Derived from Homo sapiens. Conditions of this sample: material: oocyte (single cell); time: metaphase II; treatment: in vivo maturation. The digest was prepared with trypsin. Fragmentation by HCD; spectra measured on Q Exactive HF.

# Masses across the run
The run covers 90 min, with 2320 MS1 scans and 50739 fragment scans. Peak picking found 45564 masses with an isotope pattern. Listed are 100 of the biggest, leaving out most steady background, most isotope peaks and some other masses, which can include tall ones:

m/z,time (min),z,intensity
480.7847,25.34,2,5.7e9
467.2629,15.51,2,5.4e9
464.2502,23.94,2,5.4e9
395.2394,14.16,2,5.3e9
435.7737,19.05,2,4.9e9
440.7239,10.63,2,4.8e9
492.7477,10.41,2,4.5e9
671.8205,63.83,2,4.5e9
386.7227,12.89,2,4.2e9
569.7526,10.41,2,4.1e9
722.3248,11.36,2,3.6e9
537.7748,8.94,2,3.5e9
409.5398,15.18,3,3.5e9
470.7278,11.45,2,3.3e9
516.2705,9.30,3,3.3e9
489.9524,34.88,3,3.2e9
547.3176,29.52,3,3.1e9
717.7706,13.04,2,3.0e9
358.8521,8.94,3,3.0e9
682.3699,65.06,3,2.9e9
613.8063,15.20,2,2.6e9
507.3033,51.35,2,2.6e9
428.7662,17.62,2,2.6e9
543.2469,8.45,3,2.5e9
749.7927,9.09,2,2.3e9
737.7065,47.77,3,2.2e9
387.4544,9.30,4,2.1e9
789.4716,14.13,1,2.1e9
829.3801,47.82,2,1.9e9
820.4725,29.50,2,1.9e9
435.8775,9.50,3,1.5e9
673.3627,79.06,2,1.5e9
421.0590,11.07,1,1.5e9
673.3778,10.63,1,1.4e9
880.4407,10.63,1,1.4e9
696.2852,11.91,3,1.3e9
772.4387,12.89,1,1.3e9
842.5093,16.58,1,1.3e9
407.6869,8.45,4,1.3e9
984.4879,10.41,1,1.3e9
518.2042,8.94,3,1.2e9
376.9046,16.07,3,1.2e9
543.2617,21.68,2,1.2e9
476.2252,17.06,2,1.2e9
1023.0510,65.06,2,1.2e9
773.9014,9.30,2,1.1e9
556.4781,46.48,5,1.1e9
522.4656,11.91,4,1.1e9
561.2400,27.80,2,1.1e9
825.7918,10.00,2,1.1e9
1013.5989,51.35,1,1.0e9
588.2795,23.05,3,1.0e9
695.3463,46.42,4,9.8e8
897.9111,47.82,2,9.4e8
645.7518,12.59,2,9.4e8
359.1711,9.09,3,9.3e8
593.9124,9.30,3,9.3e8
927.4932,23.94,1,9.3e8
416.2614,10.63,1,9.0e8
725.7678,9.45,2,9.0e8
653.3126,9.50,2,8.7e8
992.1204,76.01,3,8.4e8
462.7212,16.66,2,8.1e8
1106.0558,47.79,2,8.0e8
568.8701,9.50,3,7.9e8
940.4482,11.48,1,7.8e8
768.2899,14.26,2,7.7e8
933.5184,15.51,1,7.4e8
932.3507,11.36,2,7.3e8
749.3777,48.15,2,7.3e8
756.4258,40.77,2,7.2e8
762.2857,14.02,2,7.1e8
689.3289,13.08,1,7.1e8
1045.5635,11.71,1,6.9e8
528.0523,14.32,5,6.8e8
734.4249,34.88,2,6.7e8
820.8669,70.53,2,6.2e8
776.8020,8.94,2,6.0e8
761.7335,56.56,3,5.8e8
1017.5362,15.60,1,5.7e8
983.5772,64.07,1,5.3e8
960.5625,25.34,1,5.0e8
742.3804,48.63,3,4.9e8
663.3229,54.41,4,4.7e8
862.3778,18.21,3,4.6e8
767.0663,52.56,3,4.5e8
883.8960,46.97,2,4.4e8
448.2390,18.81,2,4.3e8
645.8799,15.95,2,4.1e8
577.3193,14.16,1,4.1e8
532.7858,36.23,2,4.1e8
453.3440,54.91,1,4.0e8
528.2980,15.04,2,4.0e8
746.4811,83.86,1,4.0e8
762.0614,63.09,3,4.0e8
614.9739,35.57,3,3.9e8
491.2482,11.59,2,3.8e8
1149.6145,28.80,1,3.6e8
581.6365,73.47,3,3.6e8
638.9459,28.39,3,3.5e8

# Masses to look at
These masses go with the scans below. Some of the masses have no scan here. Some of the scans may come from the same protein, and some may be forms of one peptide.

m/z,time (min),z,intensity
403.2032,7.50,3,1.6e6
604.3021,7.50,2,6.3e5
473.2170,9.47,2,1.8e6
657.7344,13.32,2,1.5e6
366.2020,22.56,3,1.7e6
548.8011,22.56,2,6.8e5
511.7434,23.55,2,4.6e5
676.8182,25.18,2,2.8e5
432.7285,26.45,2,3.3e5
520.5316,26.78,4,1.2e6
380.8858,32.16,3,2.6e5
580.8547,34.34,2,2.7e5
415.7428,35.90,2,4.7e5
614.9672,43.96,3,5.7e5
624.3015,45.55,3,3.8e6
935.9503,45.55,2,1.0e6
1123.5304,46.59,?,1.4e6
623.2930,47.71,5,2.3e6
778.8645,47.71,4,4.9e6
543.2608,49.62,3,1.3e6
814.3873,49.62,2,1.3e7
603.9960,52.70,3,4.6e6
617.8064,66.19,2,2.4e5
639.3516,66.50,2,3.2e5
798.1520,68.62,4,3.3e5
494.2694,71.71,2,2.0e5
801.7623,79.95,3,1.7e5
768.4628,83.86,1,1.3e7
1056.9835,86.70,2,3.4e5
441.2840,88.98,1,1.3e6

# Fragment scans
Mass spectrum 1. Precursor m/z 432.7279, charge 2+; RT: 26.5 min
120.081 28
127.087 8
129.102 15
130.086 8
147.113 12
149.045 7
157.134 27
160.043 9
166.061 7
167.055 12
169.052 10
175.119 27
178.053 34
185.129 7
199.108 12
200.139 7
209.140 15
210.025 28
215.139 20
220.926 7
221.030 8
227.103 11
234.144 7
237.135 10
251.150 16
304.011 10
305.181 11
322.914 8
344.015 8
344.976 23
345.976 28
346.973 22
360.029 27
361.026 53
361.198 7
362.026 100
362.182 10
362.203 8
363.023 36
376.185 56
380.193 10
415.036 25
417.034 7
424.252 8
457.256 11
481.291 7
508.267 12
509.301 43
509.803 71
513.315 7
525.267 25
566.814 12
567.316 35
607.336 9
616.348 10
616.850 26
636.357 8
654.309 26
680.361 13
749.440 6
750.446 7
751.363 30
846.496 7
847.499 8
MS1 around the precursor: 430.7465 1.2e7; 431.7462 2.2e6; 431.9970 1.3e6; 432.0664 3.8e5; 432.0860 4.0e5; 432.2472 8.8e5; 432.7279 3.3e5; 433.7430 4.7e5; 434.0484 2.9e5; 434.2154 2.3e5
Candidates: {"LPEYGGTK": 0.90}
Annotated peaks:
y(1)-H2O 129.10
y(1)-NH3 130.09
y(1) 147.11
y(3) 305.18
y(4) 362.20
y(7)^2 376.19
y(5) 525.27
y(6) 654.31
y(7) 751.36

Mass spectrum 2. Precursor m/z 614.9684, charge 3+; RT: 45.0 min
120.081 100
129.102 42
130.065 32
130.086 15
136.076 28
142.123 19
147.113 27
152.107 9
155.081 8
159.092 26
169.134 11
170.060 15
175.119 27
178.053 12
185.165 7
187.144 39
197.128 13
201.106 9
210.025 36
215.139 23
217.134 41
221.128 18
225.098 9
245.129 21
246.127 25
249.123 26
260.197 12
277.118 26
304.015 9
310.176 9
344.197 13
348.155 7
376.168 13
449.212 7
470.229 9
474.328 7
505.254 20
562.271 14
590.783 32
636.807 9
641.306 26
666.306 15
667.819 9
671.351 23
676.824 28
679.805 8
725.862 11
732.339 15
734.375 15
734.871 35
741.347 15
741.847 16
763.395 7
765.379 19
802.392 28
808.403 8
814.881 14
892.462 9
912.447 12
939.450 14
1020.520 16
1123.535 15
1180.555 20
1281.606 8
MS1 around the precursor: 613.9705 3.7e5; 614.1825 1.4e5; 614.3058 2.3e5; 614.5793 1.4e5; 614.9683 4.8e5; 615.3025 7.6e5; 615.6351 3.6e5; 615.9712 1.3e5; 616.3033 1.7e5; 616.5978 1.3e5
Candidates: {"LTFEATGPSHMSFYVR": 0.99}
Annotated peaks:
immonium F 120.08
immonium Y 136.08
internal GP 155.08
y(1) 175.12
a(2) 187.14
b(2)-H2O 197.13
b(2) 215.14
internal TF-CO 221.13
internal SH 225.10
internal TF 249.12
internal FE 277.12
b(3)-H2O 344.20
internal FEA 348.16
y(7)^2 470.23
y(9)^2 562.27
y(10)^2 590.78
y(11)^2 641.31
y(12)-H2O^2 667.82
y(5) 671.35
y(12)^2 676.82
y(13)-H2O^2 732.34
y(13)^2 741.35
y(13)^2+i 741.85
y(6) 802.39
y(14)^2 814.88
y(7) 939.45
y(9) 1123.54
y(10) 1180.56
y(11) 1281.61

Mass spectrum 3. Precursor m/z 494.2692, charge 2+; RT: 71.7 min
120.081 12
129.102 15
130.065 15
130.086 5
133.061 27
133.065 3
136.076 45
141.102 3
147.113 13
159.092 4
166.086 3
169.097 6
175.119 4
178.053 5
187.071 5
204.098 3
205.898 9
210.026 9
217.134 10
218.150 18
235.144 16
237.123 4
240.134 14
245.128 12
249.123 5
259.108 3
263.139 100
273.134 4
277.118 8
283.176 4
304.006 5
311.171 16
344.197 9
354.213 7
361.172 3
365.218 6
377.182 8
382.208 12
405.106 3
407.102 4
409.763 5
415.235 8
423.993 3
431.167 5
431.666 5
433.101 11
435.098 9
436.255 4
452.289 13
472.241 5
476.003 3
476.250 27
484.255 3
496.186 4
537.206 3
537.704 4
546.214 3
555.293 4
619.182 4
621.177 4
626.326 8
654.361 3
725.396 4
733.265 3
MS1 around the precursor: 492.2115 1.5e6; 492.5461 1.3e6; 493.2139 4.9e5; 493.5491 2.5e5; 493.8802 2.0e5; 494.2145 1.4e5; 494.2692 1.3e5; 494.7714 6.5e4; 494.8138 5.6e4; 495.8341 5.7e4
Candidates: {"APAAAPFVPF": 0.99}
Annotated peaks:
immonium F 120.08
a(2) 141.10
y(1) 166.09
b(2) 169.10
b(3) 240.13
y(2)-H2O 245.13
y(2) 263.14
a(4) 283.18
b(4) 311.17
y(3)-H2O 344.20
a(5) 354.21
b(5) 382.21
internal APFV 415.24
internal PAAAPF 555.29
b(7) 626.33
b(8) 725.40

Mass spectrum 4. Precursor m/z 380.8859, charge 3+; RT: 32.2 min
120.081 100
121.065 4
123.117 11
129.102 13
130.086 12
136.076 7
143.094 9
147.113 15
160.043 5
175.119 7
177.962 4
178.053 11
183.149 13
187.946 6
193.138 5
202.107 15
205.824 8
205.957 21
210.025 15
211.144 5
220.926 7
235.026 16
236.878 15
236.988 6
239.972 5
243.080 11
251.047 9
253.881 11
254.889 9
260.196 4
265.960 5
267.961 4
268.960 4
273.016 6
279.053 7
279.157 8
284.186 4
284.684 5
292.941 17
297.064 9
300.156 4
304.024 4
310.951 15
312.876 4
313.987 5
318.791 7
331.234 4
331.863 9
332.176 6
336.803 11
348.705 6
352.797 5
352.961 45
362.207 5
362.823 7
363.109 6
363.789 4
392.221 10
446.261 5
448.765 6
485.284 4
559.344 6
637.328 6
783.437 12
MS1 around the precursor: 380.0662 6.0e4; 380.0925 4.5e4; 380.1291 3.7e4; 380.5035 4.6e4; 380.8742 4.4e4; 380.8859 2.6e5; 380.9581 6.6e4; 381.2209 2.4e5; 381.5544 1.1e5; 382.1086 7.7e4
Candidates: {"FPLSHLDALK": 0.99}
Annotated peaks:
immonium F 120.08
y(1)-H2O 129.10
y(1)-NH3 130.09
y(1) 147.11
y(2) 260.20
internal LDA 300.16
y(3) 331.23
y(9)^3 331.86
y(6)^2 348.71
y(7)^2 392.22
y(4) 446.26
y(8)^2 448.77
y(5) 559.34
y(7) 783.44

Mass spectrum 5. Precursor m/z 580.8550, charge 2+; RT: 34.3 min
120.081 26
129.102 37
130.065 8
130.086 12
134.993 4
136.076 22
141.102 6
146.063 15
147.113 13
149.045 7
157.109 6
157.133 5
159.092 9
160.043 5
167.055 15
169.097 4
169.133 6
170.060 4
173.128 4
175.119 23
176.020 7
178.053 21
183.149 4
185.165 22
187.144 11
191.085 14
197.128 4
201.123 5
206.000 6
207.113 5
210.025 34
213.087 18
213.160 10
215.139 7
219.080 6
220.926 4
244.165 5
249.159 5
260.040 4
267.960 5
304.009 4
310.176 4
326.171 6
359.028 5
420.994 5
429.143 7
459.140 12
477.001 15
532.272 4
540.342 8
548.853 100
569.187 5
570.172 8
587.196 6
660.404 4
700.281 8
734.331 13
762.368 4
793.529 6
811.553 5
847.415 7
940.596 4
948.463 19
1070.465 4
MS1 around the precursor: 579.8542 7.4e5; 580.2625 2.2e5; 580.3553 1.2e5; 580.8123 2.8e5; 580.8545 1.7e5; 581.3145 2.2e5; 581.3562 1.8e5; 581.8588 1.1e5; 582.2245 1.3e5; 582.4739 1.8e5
Candidates: {"RFPIILVM(+15.99)R": 0.60}
Annotated peaks:
immonium F 120.08
y(1)-H2O 157.11
y(1) 175.12
parent-CH4SO^2 548.85
y(7)-CH4SO 793.53
y(8)-CH4SO 940.60

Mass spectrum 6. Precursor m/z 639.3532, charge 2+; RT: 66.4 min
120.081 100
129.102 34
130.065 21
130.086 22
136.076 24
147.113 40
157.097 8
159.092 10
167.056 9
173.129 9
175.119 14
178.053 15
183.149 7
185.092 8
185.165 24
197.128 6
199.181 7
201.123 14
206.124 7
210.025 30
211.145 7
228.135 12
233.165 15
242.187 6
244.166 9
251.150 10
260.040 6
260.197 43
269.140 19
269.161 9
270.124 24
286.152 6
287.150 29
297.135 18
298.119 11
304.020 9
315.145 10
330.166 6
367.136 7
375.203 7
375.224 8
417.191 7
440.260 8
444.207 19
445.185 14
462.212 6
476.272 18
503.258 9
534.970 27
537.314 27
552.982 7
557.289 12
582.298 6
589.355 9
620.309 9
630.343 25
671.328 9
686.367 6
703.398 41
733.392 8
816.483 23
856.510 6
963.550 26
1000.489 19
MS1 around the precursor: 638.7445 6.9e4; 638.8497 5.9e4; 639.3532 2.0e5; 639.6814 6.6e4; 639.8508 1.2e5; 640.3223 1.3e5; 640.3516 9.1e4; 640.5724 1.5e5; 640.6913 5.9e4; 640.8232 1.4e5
Candidates: {"QWFINITDIK": 0.90}
Annotated peaks:
immonium F 120.08
y(1)-H2O 129.10
y(1)-NH3 130.09
y(1) 147.11
immonium W 159.09
internal IN 228.14
y(2)-H2O 242.19
y(2) 260.20
a(2) 287.15
b(2)-H2O 297.14
b(2)-NH3 298.12
b(2) 315.15
internal ITD 330.17
internal FIN 375.20
y(3) 375.22
b(3)-H2O 444.21
b(3)-NH3 445.19
b(3) 462.21
y(4) 476.27
b(4)-H2O 557.29
y(5) 589.36
parent-H2O^2 630.34
b(5)-H2O 671.33
y(6)-NH3 686.37
y(6) 703.40
y(7) 816.48
y(8) 963.55
b(8)-H2O 1000.49

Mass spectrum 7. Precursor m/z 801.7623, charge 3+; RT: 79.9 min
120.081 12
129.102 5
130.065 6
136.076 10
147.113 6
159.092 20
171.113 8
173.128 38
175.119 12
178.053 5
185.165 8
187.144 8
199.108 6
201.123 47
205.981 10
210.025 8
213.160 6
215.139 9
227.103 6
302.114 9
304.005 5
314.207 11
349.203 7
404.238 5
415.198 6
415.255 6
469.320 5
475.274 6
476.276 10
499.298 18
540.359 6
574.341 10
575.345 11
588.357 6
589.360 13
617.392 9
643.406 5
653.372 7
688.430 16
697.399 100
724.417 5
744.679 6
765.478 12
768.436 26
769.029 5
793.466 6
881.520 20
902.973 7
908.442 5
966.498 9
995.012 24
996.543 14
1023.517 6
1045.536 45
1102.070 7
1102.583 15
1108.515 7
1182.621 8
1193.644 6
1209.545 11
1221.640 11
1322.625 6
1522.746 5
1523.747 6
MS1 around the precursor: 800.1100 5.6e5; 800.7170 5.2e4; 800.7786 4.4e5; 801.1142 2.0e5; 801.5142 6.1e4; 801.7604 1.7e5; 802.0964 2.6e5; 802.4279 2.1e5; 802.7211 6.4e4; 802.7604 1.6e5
Candidates: no confident match

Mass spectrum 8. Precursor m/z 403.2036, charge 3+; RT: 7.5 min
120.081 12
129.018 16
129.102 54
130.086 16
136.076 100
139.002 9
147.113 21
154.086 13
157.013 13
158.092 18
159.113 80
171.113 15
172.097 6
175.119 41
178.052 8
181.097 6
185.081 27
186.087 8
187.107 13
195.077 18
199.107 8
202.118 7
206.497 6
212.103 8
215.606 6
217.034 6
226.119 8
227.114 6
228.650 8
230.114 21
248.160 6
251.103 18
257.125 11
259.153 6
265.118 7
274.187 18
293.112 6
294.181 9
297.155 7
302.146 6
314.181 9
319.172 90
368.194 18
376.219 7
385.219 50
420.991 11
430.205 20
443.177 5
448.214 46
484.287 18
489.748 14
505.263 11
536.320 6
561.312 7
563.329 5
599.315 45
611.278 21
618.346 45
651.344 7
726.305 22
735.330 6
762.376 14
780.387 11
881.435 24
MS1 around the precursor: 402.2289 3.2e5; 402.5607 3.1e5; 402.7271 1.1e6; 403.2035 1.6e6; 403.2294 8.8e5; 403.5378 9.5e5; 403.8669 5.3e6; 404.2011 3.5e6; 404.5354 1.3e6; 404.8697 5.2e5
Candidates: {"TQPTEDNKFK": 0.90}
Annotated peaks:
immonium F 120.08
y(1)-H2O 129.10
y(1)-NH3 130.09
y(1) 147.11
a(2) 202.12
b(2)-H2O 212.10
b(2) 230.11
y(2) 294.18
y(8)^2 489.75
y(4) 536.32
y(5) 651.34
y(6)-H2O 762.38
y(6) 780.39
y(7) 881.44

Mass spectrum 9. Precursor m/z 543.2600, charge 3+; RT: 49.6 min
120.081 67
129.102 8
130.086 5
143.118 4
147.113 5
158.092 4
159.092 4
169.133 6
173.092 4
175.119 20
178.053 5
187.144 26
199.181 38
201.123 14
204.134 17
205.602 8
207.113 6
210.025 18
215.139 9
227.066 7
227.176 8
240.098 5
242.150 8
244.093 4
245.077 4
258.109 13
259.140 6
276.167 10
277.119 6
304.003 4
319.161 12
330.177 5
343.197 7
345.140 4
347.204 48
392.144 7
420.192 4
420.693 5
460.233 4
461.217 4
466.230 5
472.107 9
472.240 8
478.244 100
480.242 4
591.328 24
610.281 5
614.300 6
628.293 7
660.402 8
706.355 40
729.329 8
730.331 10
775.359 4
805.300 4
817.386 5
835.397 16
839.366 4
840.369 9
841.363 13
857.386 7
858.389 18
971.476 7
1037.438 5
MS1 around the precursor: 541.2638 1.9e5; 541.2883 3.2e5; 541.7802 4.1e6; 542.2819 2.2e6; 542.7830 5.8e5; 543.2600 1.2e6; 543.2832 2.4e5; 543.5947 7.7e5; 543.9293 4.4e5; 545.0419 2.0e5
Candidates: {"TLQESSFEDIMATR": 0.99}
Annotated peaks:
immonium F 120.08
y(1)-NH3 158.09
internal AT 173.09
y(1) 175.12
a(2) 187.14
b(2) 215.14
internal ED-H2O 227.07
internal QE-H2O 240.10
internal LQ 242.15
internal ED 245.08
internal QE 258.11
y(2)-NH3 259.14
y(2) 276.17
internal FE 277.12
y(3)-NH3 330.18
b(3) 343.20
internal QES 345.14
y(3) 347.20
internal FED 392.14
y(4)-H2O 460.23
y(4)-NH3 461.22
b(4) 472.24
y(4) 478.24
y(5) 591.33
b(6)-H2O 628.29
y(6) 706.36
b(7)-H2O 775.36
y(7)-H2O 817.39
y(7) 835.40
b(9) 1037.44

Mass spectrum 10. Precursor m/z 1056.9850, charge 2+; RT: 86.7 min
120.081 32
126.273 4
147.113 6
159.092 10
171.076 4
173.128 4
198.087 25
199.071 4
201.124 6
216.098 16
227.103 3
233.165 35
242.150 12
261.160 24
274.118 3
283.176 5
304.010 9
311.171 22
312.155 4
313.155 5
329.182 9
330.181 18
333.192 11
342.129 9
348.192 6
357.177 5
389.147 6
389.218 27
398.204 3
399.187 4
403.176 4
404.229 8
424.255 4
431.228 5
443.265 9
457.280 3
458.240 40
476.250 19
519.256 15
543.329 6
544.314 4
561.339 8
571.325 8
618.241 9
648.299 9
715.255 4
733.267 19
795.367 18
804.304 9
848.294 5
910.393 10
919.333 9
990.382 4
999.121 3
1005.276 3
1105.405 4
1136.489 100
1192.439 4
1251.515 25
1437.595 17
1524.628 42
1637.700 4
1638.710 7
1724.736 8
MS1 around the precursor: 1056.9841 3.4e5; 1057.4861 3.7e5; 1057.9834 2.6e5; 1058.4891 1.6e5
Candidates: {"FLQSISWDPEDFEDAWK": 0.99}
Annotated peaks:
immonium F 120.08
y(1) 147.11
immonium W 159.09
internal SI-CO 173.13
internal QS-H2O 198.09
internal SI 201.12
internal QS 216.10
internal PE 227.10
a(2) 233.17
internal LQ 242.15
b(2) 261.16
internal SW 274.12
internal LQS-H2O 311.17
internal LQS 329.18
y(2) 333.19
internal DPE 342.13
internal SWD 389.15
b(3) 389.22
y(3) 404.23
b(4)-H2O 458.24
b(4) 476.25
y(4) 519.26
b(5)-H2O 571.33
internal PEDFE 618.24
y(5) 648.30
internal PEDFED 733.27
y(6) 795.37
y(7) 910.39
y(9) 1136.49
y(10) 1251.52
y(11) 1437.60
y(12) 1524.63
y(13) 1637.70
y(13)+i 1638.71
y(14) 1724.74

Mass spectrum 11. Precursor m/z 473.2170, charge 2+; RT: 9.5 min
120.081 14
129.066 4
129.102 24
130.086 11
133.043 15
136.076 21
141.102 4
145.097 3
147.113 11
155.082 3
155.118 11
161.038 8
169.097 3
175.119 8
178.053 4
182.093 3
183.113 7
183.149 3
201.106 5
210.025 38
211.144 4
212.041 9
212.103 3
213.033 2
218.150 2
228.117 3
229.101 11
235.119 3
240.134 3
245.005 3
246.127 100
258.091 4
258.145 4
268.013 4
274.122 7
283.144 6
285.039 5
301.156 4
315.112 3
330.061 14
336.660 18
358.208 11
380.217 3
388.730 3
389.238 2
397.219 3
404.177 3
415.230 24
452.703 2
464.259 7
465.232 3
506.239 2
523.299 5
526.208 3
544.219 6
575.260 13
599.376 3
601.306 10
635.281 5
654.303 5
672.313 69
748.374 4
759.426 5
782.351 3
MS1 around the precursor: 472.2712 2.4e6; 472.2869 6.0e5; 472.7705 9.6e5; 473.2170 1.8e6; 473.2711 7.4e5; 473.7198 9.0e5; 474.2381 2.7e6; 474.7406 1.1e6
Candidates: {"C(+57.02)LPC(+57.02)GPGGK": 0.99}
Annotated peaks:
y(1)-H2O 129.10
y(1)-NH3 130.09
a(1) 133.04
y(1) 147.11
internal GP 155.08
internal LP-CO 183.15
internal LP 211.14
internal GPG 212.10
a(2) 246.13
internal PC(+57.02) 258.09
b(2) 274.12
internal PC(+57.02)G 315.11
y(7)^2 336.66
y(4) 358.21
y(5) 415.23
internal PC(+57.02)GPGG 526.21
y(6) 575.26
y(7) 672.31

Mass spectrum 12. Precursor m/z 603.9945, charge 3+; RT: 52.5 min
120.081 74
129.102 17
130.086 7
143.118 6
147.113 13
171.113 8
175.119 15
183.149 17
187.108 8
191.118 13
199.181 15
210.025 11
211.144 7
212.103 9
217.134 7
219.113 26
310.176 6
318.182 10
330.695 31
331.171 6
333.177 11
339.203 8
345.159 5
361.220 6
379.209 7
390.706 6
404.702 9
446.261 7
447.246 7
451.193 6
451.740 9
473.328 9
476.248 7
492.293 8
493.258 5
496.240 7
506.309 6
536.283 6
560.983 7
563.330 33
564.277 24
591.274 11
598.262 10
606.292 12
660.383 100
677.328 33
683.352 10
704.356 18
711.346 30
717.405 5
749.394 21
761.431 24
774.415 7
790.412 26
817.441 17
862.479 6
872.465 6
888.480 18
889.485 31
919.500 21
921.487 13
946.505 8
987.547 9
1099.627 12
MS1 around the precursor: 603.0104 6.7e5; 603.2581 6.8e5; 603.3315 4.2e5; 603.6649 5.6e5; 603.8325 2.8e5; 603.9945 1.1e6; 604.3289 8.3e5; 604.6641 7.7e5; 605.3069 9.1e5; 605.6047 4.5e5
Candidates: {"FPESHLPIQTPGAFLR": 0.99}
Annotated peaks:
immonium F 120.08
y(1) 175.12
internal LP-CO 183.15
internal AF-CO 191.12
internal LP 211.14
a(2) 217.13
internal AF 219.11
y(6)^2 330.70
internal PIQ 339.20
b(7)^2 404.70
internal PESH 451.19
y(4) 506.31
y(5) 563.33
internal PESHL 564.28
b(5) 598.26
y(6) 660.38
a(6) 683.35
b(6) 711.35
y(7) 761.43
y(14)-H2O^2 774.42
y(8)-NH3 872.47
y(8) 889.49
b(8) 921.49
y(10) 1099.63

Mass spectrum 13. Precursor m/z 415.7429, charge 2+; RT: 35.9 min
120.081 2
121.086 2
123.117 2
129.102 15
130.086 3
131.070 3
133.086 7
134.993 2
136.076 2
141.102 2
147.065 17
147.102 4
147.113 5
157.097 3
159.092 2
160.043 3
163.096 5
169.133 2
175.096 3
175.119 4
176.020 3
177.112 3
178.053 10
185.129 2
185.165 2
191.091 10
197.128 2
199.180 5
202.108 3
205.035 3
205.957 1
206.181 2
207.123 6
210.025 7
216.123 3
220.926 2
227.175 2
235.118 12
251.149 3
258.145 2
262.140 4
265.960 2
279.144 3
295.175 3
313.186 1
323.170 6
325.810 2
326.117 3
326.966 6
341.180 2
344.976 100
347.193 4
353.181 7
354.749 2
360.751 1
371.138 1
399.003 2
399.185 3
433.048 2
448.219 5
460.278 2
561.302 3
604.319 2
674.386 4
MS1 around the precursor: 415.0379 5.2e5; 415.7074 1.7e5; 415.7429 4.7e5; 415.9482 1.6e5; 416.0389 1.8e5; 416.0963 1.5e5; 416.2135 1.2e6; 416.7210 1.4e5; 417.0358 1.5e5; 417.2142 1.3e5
Candidates: {"GVLLWDK": 0.90}
Annotated peaks:
a(2) 129.10
y(1)-NH3 130.09
y(1) 147.11
b(2) 157.10
immonium W 159.09
y(2) 262.14
y(3) 448.22
y(4) 561.30
y(5) 674.39

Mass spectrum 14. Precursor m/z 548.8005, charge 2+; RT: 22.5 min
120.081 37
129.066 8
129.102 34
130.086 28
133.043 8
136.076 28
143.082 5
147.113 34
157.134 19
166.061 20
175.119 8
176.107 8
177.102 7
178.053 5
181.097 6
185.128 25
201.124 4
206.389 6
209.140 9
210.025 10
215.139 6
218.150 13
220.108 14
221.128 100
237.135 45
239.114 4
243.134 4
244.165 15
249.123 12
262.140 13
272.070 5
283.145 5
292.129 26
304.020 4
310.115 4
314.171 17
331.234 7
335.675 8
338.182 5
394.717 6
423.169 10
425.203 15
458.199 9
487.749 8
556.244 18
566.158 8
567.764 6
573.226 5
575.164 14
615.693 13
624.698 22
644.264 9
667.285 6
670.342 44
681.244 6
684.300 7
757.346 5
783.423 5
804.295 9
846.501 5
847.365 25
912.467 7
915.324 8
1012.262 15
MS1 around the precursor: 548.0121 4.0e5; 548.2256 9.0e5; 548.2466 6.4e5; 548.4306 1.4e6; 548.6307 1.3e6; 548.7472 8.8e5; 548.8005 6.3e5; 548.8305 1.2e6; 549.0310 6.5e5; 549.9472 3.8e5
Candidates: {"ALEIPFHNR": 0.95}
Annotated peaks:
immonium F 120.08
a(2) 157.13
y(1) 175.12
b(2) 185.13
b(3) 314.17
y(5)^2 335.68
y(5) 670.34
y(6) 783.42
y(7) 912.47

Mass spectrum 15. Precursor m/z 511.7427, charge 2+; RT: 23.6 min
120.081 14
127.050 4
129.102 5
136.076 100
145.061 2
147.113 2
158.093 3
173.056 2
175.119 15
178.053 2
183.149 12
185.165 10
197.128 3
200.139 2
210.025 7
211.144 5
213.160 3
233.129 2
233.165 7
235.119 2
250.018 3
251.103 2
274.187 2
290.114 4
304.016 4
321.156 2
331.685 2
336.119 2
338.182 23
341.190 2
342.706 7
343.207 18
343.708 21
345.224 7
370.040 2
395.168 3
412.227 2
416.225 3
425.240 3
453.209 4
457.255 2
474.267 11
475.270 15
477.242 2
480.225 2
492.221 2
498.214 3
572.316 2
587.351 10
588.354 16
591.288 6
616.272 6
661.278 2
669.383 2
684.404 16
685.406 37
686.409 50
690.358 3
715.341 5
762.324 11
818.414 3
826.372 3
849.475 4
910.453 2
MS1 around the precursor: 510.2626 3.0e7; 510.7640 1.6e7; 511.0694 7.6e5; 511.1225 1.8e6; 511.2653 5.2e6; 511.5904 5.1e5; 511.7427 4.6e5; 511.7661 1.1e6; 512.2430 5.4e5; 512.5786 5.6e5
Candidates: {"FLTYYC(+57.02)R": 0.85, "FLTYC(+57.02)YR": 0.10}
The peaks leave doubt about the order of one residue pair.
Annotated peaks (first sequence):
immonium F 120.08
immonium Y 136.08
y(1)-NH3 158.09
y(1) 175.12
a(2) 233.17
y(3) 498.21
y(4) 661.28
y(5) 762.32
Further peaks fit a co-eluting peptide: GDYPLEAVR (2+, m/z 510.26): b(2) 173.06, y(2) 274.19, b(3) 336.12, y(3) 345.22, y(4) 474.27, y(5) 587.35, y(6) 684.40

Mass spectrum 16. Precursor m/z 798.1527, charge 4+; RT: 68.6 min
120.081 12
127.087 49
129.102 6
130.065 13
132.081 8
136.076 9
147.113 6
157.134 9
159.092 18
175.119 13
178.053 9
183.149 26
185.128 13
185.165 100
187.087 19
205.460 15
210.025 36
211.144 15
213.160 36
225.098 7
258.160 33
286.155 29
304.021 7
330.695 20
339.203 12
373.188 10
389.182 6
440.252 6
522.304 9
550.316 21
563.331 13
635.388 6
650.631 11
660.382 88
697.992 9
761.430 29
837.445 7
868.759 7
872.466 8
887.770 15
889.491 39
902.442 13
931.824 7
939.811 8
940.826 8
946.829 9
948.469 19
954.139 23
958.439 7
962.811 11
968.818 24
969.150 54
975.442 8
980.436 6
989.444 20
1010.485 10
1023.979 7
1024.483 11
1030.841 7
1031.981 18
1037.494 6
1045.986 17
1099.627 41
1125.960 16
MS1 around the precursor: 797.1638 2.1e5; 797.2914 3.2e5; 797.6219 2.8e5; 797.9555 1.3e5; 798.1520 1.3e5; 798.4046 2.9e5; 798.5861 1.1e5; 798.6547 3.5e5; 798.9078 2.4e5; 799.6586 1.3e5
Candidates: {"VWSLTGQVAEDRFPESHLPIQTPGAFLR, carrying a calcium ion in place of two protons (+37.947 Da) at an undetermined site": 0.40}
Annotated peaks:
immonium F 120.08
immonium W 159.09
y(1) 175.12
a(2) 258.16
b(2) 286.16
y(6)^2 330.70
internal PIQ 339.20
b(3) 373.19
internal PIQT 440.25
y(10)^2 550.32
y(5) 563.33
y(6) 660.38
y(7) 761.43
y(8)-NH3 872.47
y(8) 889.49
y(25)^3 939.81
y(26)^3 968.82
y(26)^3+i 969.15
b(17)-H2O^2 980.44
b(17)^2 989.44
y(27)^3 1030.84
b(18)^2 1045.99
y(10) 1099.63

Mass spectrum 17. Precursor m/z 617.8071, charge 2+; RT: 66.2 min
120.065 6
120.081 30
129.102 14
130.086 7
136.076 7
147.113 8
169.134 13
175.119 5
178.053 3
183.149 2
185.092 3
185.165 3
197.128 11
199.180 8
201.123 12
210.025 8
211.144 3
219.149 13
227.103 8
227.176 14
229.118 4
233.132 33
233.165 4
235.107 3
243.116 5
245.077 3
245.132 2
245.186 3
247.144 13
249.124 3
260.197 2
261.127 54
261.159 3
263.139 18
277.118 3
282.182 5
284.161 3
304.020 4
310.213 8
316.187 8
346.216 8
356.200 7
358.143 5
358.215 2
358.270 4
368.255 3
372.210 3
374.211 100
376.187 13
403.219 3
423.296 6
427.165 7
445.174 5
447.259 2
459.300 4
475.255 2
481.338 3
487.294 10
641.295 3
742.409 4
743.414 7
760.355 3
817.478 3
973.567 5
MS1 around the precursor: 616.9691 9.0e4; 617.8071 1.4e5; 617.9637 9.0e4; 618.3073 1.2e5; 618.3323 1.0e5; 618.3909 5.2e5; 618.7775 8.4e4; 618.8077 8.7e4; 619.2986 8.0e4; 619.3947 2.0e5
Candidates: {"VFEVPEMSPVT": 0.80}
Annotated peaks:
y(1) 120.07
immonium F 120.08
y(2)-H2O 201.12
a(2) 219.15
b(2) 247.14
y(3) 316.19
b(3) 376.19
y(4) 403.22
a(4) 447.26
b(4) 475.26
y(7) 760.36

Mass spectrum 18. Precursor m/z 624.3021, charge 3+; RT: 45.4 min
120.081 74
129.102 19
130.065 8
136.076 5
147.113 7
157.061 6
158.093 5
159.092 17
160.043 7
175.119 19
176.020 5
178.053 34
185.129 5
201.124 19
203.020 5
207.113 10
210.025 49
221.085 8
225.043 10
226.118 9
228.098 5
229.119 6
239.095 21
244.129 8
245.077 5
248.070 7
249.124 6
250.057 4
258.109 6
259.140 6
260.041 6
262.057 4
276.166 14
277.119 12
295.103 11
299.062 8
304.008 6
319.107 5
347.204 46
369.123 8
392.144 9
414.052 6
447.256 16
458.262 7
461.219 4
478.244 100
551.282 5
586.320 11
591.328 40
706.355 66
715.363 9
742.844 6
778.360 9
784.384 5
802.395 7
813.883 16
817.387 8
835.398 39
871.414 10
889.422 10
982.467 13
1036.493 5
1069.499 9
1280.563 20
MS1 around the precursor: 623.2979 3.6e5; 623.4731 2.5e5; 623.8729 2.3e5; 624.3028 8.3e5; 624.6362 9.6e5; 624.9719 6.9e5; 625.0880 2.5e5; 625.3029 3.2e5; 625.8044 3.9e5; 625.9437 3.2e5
Relative to scan 9, the neutral mass is about 243.13 Da heavier. The peaks in common include scan 9's y(1), y(2), y(3), y(4), y(5), y(6) and y(7). Moved by the same mass: scan 9's b(2) to 458.26 (b(4) here), b(3) to 586.32 (b(5) here), b(4) to 715.36 (b(6) here), b(9) to 1280.56 (b(11) here).
Candidates: {"DKTLQESSFEDIMATR": 0.95}
Annotated peaks:
immonium F 120.08
y(1)-NH3 158.09
y(1) 175.12
internal DI-CO 201.12
b(2)-H2O 226.12
internal DI 229.12
b(2) 244.13
internal ED 245.08
internal FE-CO 249.12
internal QE 258.11
y(2)-NH3 259.14
y(2) 276.17
internal FE 277.12
y(3) 347.20
internal FED 392.14
b(4) 458.26
y(4)-NH3 461.22
y(4) 478.24
b(5) 586.32
y(5) 591.33
y(6) 706.36
b(6) 715.36
b(7)-H2O 784.38
b(7) 802.40
y(7)-H2O 817.39
y(7) 835.40
b(8)-H2O 871.41
b(8) 889.42
y(8) 982.47
b(9) 1036.49
y(9) 1069.50
b(11) 1280.56

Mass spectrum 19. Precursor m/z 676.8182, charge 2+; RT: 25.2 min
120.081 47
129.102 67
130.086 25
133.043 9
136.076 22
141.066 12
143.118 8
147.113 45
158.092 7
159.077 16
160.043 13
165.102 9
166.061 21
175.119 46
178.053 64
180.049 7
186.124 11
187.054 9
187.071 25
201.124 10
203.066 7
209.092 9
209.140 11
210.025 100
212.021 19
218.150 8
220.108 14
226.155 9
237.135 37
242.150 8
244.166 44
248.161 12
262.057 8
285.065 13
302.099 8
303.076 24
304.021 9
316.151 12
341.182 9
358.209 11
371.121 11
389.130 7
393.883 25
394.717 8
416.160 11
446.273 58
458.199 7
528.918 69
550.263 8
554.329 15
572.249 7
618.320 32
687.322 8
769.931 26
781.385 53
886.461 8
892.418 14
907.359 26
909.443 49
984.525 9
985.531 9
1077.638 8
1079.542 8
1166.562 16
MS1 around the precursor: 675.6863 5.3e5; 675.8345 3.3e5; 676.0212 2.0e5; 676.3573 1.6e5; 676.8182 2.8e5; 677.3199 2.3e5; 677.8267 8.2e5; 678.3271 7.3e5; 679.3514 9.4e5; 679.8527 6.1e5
Candidates: {"M(+15.99)GS(-18.01)GIQYGDASLR": 0.60}
Annotated peaks:
immonium Y 136.08
b(2)-CH4SO 141.07
y(1)-NH3 158.09
y(1) 175.12
b(2)-H2O 187.05
y(3)-NH3 358.21
y(4) 446.27
b(6) 572.25
y(6) 618.32
y(7) 781.39
y(8)-NH3 892.42
b(9) 907.36
y(8) 909.44
y(10) 1079.54

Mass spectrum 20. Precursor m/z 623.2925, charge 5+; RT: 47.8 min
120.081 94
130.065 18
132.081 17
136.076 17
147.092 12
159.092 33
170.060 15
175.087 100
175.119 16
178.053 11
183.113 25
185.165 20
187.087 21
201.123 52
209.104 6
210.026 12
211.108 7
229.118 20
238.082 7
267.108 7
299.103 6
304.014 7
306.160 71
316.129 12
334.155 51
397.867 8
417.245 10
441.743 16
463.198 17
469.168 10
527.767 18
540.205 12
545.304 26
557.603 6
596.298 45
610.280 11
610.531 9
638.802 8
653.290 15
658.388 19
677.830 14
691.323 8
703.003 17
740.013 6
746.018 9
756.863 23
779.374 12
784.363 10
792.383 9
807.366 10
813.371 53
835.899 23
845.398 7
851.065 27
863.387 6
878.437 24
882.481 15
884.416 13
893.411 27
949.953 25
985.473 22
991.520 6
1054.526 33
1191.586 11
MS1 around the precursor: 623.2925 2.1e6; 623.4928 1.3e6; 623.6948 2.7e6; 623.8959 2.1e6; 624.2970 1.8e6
Candidates: {"FWEVISDEHAIDSAGTYHGDSHLQLER": 0.99}
Annotated peaks:
immonium F 120.08
immonium Y 136.08
immonium W 159.09
y(1) 175.12
internal IS-H2O 183.11
internal IS 201.12
internal HA 209.10
internal EV-H2O 211.11
internal EV 229.12
internal EH 267.11
a(2) 306.16
internal WE 316.13
b(2) 334.16
y(10)^3 397.87
y(3) 417.25
y(7)^2 441.74
b(3) 463.20
internal SDEH 469.17
y(9)^2 527.77
y(4) 545.30
y(15)^3 557.60
y(10)^2 596.30
y(5) 658.39
y(11)^2 677.83
y(19)^3 703.00
y(20)^3 746.02
y(13)^2 756.86
y(21)^3 784.36
y(14)^2 792.38
y(22)^3 813.37
y(15)^2 835.90
y(23)^3 851.07
y(7) 882.48
y(16)^2 893.41
y(17)^2 949.95
y(18)^2 985.47
y(9) 1054.53
y(10) 1191.59

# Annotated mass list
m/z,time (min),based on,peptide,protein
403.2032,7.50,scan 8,TQPTEDNKFK,DNMT1
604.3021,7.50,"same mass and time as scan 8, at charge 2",TQPTEDNKFK,DNMT1
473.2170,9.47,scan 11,C(+57.02)LPC(+57.02)GPGGK,OXT (or a close relative)
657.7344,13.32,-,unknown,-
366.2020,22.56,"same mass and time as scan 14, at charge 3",ALEIPFHNR,ACCSL
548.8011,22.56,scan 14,ALEIPFHNR,ACCSL
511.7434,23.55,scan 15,FLTYYC(+57.02)R,ACCSL
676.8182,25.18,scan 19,M(+15.99)GS(-18.01)GIQYGDASLR (uncertain),"RAB4B, if the peptide is right"
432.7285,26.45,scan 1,LPEYGGTK,HSPE1
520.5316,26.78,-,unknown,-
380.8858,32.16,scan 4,FPLSHLDALK,RIOX2
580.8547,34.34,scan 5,RFPIILVM(+15.99)R (uncertain),"OOSP4A, if the peptide is right"
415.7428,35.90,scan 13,GVLLWDK,NT5DC3
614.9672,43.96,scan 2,LTFEATGPSHMSFYVR,ERMP1
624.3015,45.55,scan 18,DKTLQESSFEDIMATR,TLE6
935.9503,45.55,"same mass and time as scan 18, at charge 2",DKTLQESSFEDIMATR,TLE6
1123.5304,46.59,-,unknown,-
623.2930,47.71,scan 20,FWEVISDEHAIDSAGTYHGDSHLQLER,TUBB8 (or a close relative)
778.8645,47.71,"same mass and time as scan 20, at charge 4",FWEVISDEHAIDSAGTYHGDSHLQLER,TUBB8 (or a close relative)
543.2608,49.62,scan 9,TLQESSFEDIMATR,TLE6
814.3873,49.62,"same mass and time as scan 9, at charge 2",TLQESSFEDIMATR,TLE6
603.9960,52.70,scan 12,FPESHLPIQTPGAFLR,TLE6
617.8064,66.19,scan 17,VFEVPEMSPVT (uncertain),"TLE6, if the peptide is right"
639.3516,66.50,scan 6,QWFINITDIK,IARS2
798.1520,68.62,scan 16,"VWSLTGQVAEDRFPESHLPIQTPGAFLR and a calcium ion in place of two protons (+37.947 Da), position not fixed by the fragments (only a guess)","TLE6, if the peptide is right"
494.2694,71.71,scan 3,APAAAPFVPF,ASPSCR1
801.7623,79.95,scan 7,unknown,-
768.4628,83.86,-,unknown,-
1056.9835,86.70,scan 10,FLQSISWDPEDFEDAWK,TLE6
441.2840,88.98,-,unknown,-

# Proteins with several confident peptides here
- Scans 9, 10, 12 and 18: 4 peptides of Transducin-like enhancer protein 6 (TLE6, Q9H808). These scans cover residues 112-127, 243-259 and 323-338 of its 572 residues. Scans 16 and 17 may belong here too.
- Scans 14 and 15: 2 peptides of Probable inactive 1-aminocyclopropane-1-carboxylate synthase-like protein 2 (ACCSL, Q4AC99). These scans cover residues 220-226 and 470-478 of its 568 residues.